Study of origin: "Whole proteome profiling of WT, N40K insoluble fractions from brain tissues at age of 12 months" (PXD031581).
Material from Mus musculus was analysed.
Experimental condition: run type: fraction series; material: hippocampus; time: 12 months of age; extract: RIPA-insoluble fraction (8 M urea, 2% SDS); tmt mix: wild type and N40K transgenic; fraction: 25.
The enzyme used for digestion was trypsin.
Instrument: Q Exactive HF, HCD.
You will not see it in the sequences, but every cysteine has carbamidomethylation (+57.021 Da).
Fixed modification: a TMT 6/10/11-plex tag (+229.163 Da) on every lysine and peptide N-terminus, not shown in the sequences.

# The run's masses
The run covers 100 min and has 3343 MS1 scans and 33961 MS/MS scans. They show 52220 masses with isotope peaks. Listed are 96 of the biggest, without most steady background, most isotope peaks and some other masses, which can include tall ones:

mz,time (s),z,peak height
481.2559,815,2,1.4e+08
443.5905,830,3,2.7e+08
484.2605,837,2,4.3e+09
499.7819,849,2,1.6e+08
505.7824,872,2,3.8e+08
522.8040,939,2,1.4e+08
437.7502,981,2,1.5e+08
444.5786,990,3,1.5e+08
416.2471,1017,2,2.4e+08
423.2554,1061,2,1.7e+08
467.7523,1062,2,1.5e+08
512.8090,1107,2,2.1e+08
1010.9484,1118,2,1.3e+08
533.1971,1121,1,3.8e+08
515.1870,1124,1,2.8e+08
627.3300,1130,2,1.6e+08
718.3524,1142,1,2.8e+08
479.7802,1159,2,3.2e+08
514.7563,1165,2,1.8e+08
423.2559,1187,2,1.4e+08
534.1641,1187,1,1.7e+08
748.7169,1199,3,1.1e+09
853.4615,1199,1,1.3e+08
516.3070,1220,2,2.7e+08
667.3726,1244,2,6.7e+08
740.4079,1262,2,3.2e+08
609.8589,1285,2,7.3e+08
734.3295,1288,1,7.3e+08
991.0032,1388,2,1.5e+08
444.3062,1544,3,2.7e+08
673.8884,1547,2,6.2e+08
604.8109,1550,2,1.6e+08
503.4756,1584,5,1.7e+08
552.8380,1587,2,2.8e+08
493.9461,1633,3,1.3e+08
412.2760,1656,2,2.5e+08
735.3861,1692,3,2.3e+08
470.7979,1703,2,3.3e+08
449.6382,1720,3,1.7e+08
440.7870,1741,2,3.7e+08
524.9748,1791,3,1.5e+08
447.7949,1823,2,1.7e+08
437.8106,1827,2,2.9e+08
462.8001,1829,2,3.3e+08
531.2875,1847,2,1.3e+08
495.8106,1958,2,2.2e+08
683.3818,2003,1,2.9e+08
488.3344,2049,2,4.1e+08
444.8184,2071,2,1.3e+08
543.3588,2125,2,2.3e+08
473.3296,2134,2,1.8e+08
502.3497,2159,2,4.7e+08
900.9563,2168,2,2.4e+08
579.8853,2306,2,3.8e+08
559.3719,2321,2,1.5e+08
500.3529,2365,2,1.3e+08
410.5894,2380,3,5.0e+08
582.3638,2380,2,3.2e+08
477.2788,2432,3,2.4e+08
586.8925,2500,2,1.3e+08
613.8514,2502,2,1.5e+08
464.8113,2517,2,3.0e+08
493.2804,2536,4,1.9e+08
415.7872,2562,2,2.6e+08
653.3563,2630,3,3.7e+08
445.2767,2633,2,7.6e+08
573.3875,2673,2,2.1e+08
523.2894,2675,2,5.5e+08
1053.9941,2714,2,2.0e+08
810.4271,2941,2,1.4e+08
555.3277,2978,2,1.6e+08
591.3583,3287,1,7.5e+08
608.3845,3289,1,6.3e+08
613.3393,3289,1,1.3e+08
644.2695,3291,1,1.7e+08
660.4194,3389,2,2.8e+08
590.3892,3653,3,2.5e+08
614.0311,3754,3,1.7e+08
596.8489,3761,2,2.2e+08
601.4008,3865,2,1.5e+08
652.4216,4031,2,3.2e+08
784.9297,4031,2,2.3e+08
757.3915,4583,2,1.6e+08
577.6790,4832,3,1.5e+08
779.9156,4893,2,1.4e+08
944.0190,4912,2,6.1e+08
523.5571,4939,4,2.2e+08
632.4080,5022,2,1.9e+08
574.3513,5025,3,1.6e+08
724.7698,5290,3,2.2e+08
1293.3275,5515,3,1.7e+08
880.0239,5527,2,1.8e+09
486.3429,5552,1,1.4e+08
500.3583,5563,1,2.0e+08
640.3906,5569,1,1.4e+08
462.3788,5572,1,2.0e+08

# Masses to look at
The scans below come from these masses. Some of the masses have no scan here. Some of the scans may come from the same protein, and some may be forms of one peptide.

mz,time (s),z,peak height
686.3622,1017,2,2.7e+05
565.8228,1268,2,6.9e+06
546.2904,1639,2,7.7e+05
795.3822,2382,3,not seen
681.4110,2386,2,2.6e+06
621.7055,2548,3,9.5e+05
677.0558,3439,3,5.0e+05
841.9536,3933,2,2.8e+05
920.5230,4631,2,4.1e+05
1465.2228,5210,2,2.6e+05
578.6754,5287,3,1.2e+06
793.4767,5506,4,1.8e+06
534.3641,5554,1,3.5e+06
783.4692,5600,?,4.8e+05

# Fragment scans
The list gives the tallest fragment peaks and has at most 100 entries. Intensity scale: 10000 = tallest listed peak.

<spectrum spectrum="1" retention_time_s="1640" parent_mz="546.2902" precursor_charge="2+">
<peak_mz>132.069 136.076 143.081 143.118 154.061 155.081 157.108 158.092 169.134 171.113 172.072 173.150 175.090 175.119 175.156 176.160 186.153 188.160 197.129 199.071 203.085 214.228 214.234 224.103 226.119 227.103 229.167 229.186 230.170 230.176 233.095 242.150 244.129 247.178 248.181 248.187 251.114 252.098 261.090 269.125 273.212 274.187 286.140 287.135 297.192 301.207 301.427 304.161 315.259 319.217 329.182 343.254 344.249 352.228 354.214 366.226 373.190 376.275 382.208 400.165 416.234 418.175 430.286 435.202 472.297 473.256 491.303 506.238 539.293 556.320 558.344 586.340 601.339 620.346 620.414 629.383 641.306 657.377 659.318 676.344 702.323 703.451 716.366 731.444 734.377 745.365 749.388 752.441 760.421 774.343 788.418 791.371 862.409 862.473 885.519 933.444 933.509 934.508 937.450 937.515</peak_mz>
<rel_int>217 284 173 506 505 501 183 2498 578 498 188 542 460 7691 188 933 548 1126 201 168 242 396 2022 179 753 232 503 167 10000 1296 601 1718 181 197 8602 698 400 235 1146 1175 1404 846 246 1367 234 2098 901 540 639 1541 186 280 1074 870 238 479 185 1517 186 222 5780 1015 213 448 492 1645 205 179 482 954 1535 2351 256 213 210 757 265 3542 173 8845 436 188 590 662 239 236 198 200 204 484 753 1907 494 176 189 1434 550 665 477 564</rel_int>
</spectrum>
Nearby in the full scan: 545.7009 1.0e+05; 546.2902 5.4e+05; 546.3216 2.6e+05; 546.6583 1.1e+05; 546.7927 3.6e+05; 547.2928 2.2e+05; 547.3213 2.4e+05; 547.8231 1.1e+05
Hits:
#1 AN[+0.9840]GLAMER 0.99
From: Arf-GAP with GTPase, ANK repeat and PH domain-containing protein 3 (Agap3, Q8VHH5)
Interpreted peaks:
int. GL-28	143.12
y1-18	157.11
y1-17	158.09
int. GL	171.11
int. AM-28	175.09
y1	175.12
int. AM	203.09
tag ion	230.17
int. ME-28	233.10
int. GLA	242.15
int. ME	261.09
a1	273.21
int. N[+0.9840]GL	286.14
y2-17	287.14
b1	301.21
y2	304.16
int. GLAM	373.19
b2	416.23
y3-17	418.18
y3	435.20
b3	473.26
y4	506.24
a4	558.34
b4	586.34
a5	629.38
b5	657.38
y6-17	659.32
y6	676.34
a6	760.42
y7-17	774.34
b6	788.42
y7	791.37

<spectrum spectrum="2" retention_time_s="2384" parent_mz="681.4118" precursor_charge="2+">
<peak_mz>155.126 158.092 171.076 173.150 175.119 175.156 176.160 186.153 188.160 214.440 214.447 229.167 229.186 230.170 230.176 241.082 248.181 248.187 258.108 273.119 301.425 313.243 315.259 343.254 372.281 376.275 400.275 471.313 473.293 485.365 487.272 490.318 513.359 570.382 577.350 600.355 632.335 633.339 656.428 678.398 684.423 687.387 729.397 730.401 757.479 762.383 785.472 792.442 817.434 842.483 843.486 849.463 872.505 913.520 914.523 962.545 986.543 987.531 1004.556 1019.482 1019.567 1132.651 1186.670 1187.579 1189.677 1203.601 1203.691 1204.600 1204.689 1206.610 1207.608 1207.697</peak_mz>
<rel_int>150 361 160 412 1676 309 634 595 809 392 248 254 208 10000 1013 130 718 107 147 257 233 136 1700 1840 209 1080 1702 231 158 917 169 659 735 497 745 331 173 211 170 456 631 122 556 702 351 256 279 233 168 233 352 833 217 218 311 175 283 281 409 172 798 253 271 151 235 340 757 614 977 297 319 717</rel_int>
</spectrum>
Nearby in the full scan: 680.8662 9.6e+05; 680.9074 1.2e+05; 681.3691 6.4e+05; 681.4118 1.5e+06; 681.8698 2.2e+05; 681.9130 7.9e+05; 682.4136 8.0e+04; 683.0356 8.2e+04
Hits:
#1 LGLGNTSNK 0.99
From: HECT-type E3 ubiquitin transferase (Herc1, E9PZP8)
Interpreted peaks:
tag ion	230.17
int. GNT	273.12
a1	315.26
b1	343.25
a2	372.28
y1	376.28
b2	400.28
y2-17	473.29
a3	485.37
y2	490.32
b3	513.36
b4	570.38
y3	577.35
a5	656.43
y4	678.40
b5	684.42
a6	757.48
b6	785.47
y5	792.44
y6	849.46
b7	872.51
y7	962.55
b8	986.54
y8	1019.57

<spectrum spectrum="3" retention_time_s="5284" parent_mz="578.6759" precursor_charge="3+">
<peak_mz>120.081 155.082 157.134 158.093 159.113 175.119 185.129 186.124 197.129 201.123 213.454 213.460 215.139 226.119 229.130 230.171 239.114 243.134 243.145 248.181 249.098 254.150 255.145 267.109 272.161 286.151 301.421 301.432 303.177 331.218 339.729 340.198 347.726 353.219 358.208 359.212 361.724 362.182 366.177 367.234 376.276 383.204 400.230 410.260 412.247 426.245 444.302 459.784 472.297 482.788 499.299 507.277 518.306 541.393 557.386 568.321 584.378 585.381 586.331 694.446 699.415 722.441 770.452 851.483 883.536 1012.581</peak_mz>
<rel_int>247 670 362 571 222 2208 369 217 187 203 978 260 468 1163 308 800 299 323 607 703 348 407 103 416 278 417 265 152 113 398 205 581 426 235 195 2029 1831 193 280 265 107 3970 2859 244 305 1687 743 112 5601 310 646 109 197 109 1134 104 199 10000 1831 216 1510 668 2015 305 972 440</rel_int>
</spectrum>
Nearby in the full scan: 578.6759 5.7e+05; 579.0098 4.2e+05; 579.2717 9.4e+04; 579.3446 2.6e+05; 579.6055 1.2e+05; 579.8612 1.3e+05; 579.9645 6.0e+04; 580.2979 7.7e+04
Hits:
#1 ELLHELALSVPGAR 0.99
From: V-set and transmembrane domain-containing protein 2B (Vstm2b, Q9JME9)
Interpreted peaks:
int. PG	155.08
int. LA-28	157.13
y1-17	158.09
y1	175.12
int. LA	185.13
int. VP	197.13
int. LS	201.12
int. EL-28	215.14
int. PGA	226.12
y2-17	229.13
tag ion	230.17
int. HE-28	239.11
int. EL	243.13
int. HE-18	249.10
int. VPG	254.15
int. HE	267.11
int. ALS	272.16
y3-17	286.15
y3	303.18
a1	331.22
b1	359.21
b4^2+	361.72
y4-17	383.20
y4	400.23
b5^2+	426.25
a2	444.30
b2	472.30
b6^2+	482.79
y5	499.30
b7^2+	518.31
a3	557.39
y6-18	568.32
b3	585.38
y6	586.33
a4	694.45
y7	699.42
b4	722.44
y8	770.45
b5	851.48
y9	883.54
y10	1012.58

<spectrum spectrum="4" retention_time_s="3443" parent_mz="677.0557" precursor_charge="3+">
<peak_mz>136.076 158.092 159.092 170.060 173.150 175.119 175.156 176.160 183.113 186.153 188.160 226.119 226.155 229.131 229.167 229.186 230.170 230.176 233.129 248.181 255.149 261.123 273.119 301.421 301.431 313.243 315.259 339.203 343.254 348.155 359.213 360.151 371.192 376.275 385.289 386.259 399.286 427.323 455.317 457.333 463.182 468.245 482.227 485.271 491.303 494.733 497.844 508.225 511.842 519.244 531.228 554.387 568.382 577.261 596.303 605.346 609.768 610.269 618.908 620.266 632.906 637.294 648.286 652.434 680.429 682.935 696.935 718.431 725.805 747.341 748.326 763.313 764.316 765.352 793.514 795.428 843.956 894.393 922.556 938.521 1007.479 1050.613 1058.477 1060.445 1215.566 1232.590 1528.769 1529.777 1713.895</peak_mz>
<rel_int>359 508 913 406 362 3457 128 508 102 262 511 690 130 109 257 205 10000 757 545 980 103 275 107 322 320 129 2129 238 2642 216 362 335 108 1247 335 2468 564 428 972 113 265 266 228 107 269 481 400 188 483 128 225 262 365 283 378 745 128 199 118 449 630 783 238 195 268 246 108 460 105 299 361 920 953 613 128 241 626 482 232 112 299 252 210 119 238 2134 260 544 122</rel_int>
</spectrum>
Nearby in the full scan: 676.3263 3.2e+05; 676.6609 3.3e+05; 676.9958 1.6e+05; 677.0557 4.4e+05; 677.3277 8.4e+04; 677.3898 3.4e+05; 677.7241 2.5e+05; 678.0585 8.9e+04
Hits:
#1 LPKPQLEQPYSDR 0.99
From: Serine/threonine-protein kinase LMTK2 (Lmtk2, Q3TYD6)
Interpreted peaks:
imm. Y	136.08
y1-17	158.09
y1	175.12
tag ion	230.17
y2-17	273.12
a1	315.26
int. PQL	339.20
b1	343.25
int. PYS	348.16
y3-17	360.15
int. QLE	371.19
b3^2+	399.29
int. PYSD	463.18
int. PQLE	468.25
b5^2+	511.84
b6^2+	568.38
int. PQLEQ	596.30
y5-17	620.27
b7^2+	632.91
y5	637.29
int. PKPQ	680.43
b8^2+	696.94
y6-18	747.34
y6-17	748.33
y6	765.35
int. PKPQL	793.51
y11^2+	795.43
y12^2+	843.96
y7	894.39
int. PKPQLE	922.56
y8	1007.48
y10-17	1215.57
y10	1232.59

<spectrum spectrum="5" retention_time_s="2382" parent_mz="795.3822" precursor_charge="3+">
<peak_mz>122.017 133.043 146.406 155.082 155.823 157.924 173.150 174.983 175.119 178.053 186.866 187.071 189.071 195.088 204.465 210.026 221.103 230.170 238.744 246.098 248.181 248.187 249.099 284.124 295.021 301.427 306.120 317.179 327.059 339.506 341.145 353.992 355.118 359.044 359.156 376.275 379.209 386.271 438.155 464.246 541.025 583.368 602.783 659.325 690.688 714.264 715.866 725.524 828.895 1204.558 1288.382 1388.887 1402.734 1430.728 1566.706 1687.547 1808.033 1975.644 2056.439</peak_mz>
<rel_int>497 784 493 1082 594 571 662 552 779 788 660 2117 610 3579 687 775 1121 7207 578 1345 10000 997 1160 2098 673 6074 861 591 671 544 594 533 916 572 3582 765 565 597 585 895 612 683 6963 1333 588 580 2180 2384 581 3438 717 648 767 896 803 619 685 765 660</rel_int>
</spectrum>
Hits:
#1 RAGSQECADILIQHGCPGEG 0.90
From: Arf-GAP with GTPase, ANK repeat and PH domain-containing protein 3 (Agap3, Q8VHH5)
Interpreted peaks:
imm. C(cam)	133.04
y2-18	187.07
tag ion	230.17
int. PGE	284.12
y4-18	341.15
int. HGC	355.12
y4	359.16
int. IQH	379.21
b1	386.27
b9^2+	602.78
b10^2+	659.33
b11^2+	715.87
b9	1204.56
a11	1402.73
b11	1430.73

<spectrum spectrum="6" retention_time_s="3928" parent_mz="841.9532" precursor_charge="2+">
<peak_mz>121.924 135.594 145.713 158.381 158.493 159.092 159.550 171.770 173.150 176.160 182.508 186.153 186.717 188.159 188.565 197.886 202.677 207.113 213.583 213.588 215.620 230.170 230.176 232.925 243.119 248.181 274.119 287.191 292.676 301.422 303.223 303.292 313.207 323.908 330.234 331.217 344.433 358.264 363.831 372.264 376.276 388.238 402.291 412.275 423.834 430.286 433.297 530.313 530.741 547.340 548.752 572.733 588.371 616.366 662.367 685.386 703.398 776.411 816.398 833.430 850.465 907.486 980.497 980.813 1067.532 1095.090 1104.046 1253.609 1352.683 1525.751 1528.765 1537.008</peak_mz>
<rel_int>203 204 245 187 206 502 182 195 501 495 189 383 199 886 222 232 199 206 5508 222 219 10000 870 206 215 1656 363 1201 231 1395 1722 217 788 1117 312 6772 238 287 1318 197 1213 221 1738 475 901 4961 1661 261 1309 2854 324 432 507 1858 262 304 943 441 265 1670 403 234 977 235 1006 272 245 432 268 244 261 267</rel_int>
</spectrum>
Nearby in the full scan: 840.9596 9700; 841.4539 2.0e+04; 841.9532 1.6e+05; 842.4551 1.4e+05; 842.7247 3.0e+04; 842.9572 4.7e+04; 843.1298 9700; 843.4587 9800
Hits:
#1 TVWSFGGGDNGK 0.99
From: HECT-type E3 ubiquitin transferase (Herc1, E9PZP8)
Interpreted peaks:
imm. W	159.09
tag ion	230.17
int. WS	274.12
a1	303.22
b1	331.22
y1-18	358.26
y1	376.28
a2	402.29
b2-18	412.28
b2	430.29
y2	433.30
y3-17	530.31
y3	547.34
a3	588.37
b3	616.37
y4	662.37
b4-18	685.39
b4	703.40
y6	776.41
y7-17	816.40
y7	833.43
b5	850.47
b6	907.49
y8	980.50
y9	1067.53
y10	1253.61
y11	1352.68

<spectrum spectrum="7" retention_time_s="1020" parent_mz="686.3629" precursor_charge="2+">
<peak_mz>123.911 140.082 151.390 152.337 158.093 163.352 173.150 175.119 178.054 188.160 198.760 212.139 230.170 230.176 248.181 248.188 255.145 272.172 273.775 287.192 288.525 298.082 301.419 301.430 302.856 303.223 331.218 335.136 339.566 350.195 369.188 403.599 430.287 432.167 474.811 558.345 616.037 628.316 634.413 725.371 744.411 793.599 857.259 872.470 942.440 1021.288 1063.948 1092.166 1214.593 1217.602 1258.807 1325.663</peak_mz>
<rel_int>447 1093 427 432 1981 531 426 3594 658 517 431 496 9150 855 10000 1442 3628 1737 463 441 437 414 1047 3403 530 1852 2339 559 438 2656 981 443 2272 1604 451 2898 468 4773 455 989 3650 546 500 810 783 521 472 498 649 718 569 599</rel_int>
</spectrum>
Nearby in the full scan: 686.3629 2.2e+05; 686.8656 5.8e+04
Hits:
#1 TVQADQNNPR 0.99
From: Large ribosomal subunit protein mL65 (Mrps30, Q9D0G0)
Interpreted peaks:
y1-17	158.09
y1	175.12
tag ion	230.17
y2-17	255.15
y2	272.17
a1	303.22
b1	331.22
y3-17	369.19
b2	430.29
b3	558.35
y5	628.32
b5	744.41
b6	872.47
y8	942.44

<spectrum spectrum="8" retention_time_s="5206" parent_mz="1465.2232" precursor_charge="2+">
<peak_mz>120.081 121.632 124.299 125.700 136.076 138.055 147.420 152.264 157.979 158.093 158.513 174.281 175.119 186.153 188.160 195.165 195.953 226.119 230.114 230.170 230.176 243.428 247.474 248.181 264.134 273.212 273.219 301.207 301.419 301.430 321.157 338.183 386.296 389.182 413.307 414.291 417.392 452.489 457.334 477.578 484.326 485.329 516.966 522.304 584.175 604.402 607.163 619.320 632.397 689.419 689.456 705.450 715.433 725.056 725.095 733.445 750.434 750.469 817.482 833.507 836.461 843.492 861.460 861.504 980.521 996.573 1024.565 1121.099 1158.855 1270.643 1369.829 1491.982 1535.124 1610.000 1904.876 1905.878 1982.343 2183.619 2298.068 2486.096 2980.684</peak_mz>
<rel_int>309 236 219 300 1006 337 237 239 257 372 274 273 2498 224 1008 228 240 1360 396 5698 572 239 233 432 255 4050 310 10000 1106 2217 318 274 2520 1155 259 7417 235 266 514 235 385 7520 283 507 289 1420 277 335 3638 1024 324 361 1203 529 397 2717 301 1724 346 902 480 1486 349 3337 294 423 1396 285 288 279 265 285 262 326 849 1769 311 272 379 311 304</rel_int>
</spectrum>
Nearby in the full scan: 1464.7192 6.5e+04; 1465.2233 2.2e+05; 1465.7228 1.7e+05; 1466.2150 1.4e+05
Hits:
#1 AIAFTQYPQYSCSTTGSSLNAIYR picked at isotope +1 0.90
#2 AIAFTQYPQ[+0.9840]YSCSTTGSSLNAIYR 0.10
The extra dalton could be deamidation or an isotope peak.
From: Ferrochelatase, mitochondrial (Fech, P22315)
Interpreted peaks (best match):
imm. F	120.08
imm. Y	136.08
y1-17	158.09
y1	175.12
int. PQ	226.12
int. TQ	230.11
tag ion	230.17
a1	273.21
b1	301.21
y2-17	321.16
y2	338.18
a2	386.30
int. QYP	389.18
b2	414.29
a3	457.33
b3	485.33
y4	522.30
a4	604.40
y5-17	619.32
b4	632.40
a5	705.45
b5-18	715.43
b5	733.45
a6	833.51
y7	836.46
b6-18	843.49
b6	861.50
y9	980.52
a7	996.57
b7	1024.57
y17	1904.88
y17 isotope	1905.88

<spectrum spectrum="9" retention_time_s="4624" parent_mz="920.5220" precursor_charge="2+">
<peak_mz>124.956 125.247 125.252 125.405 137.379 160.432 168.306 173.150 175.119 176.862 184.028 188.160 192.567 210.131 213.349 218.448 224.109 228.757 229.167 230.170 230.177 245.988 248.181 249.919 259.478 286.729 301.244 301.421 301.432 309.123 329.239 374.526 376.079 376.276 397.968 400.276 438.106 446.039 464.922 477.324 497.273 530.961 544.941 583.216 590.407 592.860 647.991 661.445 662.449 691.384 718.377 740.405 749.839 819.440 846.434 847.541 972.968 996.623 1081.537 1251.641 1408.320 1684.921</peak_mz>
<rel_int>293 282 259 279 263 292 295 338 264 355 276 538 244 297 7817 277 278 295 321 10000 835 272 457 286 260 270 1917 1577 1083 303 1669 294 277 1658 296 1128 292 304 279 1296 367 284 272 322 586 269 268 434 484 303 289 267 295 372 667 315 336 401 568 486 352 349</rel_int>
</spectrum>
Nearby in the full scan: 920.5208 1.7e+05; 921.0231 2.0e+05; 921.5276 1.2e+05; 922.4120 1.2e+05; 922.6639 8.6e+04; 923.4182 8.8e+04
Hits:
#1 VACGTQFSVALTK 0.99
From: HECT-type E3 ubiquitin transferase (Herc1, E9PZP8)
Interpreted peaks:
tag ion	230.17
a1	301.24
b1	329.24
y1	376.28
b2	400.28
y2	477.32
y3	590.41
y4	661.45
b5	718.38
b6	846.43
y6	847.54

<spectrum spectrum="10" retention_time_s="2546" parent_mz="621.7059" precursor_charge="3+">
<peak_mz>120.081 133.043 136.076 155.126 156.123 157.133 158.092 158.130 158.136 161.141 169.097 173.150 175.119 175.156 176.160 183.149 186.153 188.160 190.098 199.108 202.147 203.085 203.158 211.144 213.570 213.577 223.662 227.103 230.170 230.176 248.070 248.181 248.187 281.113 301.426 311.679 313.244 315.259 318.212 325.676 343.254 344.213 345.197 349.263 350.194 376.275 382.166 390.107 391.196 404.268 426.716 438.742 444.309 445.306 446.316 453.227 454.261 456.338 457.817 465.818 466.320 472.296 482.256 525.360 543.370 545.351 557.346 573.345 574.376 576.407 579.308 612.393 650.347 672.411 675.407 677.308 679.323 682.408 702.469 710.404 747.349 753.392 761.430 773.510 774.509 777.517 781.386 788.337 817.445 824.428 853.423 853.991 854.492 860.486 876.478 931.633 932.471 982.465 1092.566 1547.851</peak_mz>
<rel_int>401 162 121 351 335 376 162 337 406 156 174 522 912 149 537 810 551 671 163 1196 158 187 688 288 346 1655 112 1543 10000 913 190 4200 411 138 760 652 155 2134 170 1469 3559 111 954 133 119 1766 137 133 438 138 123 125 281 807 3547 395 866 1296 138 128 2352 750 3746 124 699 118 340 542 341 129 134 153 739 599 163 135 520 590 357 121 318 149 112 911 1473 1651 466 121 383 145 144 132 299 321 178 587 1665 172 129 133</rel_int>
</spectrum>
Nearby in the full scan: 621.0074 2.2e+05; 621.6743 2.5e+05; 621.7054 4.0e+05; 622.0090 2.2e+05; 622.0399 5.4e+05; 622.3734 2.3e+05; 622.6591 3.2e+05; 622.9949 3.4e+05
Hits:
#1 ILSCNDPTKK 0.99
From: TBC1 domain family member 24 (Tbc1d24, Q3UUG6)
Interpreted peaks:
imm. C(cam)	133.04
tag ion	230.17
a1	315.26
b1	343.25
y1	376.28
int. CND	390.11
b2	456.34
y4^2+	466.32
b3-18	525.36
b3	543.37
b5	817.45
y4	931.63
b6	932.47

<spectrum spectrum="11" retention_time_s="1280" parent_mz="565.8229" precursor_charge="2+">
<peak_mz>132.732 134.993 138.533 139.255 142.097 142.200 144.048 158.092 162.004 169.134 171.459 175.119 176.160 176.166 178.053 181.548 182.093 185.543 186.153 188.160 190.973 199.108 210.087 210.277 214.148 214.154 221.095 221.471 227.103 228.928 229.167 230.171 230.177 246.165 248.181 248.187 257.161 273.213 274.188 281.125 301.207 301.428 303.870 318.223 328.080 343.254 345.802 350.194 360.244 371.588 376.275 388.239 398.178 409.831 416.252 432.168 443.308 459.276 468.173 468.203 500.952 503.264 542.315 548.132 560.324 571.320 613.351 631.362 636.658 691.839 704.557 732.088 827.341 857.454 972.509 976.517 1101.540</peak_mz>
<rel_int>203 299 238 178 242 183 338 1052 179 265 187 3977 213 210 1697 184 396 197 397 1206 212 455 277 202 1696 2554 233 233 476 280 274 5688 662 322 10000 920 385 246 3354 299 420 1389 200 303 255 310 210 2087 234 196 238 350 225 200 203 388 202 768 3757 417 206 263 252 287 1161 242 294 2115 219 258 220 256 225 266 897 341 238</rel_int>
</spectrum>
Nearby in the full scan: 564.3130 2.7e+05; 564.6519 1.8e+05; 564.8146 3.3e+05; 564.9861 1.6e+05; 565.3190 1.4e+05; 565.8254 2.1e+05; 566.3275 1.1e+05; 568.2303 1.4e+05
Hits:
#1 ASATAPEVR 0.99
From: Large ribosomal subunit protein mL65 (Mrps30, Q9D0G0)
Interpreted peaks:
y1-17	158.09
y1	175.12
tag ion	230.17
y2-17	257.16
a1	273.21
y2	274.19
b1	301.21
a2	360.24
b2	388.24
b3	459.28
b4-18	542.32
b4	560.32
y5	571.32
b5-18	613.35
b5	631.36
b7	857.45

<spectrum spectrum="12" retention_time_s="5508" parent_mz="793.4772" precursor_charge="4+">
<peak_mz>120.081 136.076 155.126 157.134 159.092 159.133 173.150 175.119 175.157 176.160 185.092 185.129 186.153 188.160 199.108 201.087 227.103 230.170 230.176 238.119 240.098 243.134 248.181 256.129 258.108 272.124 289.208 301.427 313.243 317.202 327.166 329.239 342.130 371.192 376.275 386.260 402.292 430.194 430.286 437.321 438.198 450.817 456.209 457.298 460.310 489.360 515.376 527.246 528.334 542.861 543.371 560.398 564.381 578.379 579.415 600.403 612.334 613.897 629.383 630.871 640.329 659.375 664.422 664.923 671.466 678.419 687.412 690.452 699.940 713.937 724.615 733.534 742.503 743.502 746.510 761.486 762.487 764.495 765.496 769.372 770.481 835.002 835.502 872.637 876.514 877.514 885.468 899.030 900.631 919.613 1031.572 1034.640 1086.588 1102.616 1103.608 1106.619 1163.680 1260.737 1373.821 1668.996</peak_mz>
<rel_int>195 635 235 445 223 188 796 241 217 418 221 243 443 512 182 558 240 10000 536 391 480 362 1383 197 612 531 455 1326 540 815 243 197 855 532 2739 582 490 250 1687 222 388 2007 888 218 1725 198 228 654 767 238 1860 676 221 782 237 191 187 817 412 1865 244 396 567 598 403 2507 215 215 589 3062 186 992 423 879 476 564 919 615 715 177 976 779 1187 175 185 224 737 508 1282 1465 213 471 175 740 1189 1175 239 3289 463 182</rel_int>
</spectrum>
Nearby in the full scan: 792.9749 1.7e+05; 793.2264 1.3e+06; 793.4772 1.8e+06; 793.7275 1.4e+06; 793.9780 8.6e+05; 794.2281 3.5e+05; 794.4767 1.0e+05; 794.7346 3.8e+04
Hits:
#1 SLLKPSAAEAIEQLPEDWKK picked at isotope +1 0.99
From: Serine/threonine-protein kinase LMTK2 (Lmtk2, Q3TYD6)
Interpreted peaks:
int. AI-28	157.13
imm. W	159.09
int. PS	185.09
int. AI	185.13
int. PE-28	199.11
int. AE	201.09
int. PE	227.10
tag ion	230.17
int. PSA-18	238.12
int. EQ-18	240.10
int. IE	243.13
int. PSA	256.13
int. EQ	258.11
int. AAE	272.12
a1	289.21
b1	317.20
int. PSAA	327.17
int. PED	342.13
int. IEQ	371.19
y1	376.28
a2	402.29
b2	430.29
b4^2+	450.82
int. PSAAE	456.21
y3^2+	460.31
a3	515.38
int. PSAAEA	527.25
b6^2+	542.86
b3	543.37
b7^2+	578.38
b8^2+	613.90
y6^2+	630.87
int. DWK	659.38
b9^2+	678.42
y7^2+	687.41
b10^2+	713.94
y2	733.53
b11^2+	770.48
b12^2+	835.00
b12^2+ isotope	835.50
a4	872.64
int. PEDWK	885.47
b13^2+	899.03
b4	900.63
y3	919.61
y4	1034.64
y5	1163.68
y6	1260.74
y7	1373.82
b12	1669.00

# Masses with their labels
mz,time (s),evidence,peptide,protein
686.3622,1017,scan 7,TVQADQNNPR,Mrps30
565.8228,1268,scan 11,ASATAPEVR,Mrps30
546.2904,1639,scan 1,AN[+0.9840]GLAMER,Agap3
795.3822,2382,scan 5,RAGSQECADILIQHGCPGEG,Agap3
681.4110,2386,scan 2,LGLGNTSNK,Herc1
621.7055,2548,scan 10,ILSCNDPTKK,Tbc1d24
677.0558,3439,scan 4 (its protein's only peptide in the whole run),LPKPQLEQPYSDR,Lmtk2 (rests on one peptide)
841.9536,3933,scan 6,TVWSFGGGDNGK,Herc1
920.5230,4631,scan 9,VACGTQFSVALTK,Herc1
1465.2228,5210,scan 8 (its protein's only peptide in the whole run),AIAFTQYPQYSCSTTGSSLNAIYR picked at isotope +1,Fech (rests on one peptide)
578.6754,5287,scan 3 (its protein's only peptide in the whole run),ELLHELALSVPGAR,Vstm2b (rests on one peptide)
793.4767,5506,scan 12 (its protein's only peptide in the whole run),SLLKPSAAEAIEQLPEDWKK picked at isotope +1,Lmtk2 (rests on one peptide)
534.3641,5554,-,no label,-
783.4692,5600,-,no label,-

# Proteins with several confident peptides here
- Scans 1 and 5: 2 peptides of Arf-GAP with GTPase, ANK repeat and PH domain-containing protein 3 (Agap3, Q8VHH5). These scans cover residues 481-488 and 863-882 of its 910 residues.
- Scans 2, 6 and 9: 3 peptides of HECT-type E3 ubiquitin transferase (Herc1, E9PZP8). These scans cover residues 582-593, 4164-4172 and 4242-4254 of its 4859 residues.
- Scans 4 and 12: 2 peptides of Serine/threonine-protein kinase LMTK2 (Lmtk2, Q3TYD6). These scans cover residues 369-381 and 1301-1320 of its 1471 residues.
- Scans 7 and 11: 2 peptides of Large ribosomal subunit protein mL65 (Mrps30, Q9D0G0). These scans cover residues 24-32 and 374-383 of its 442 residues.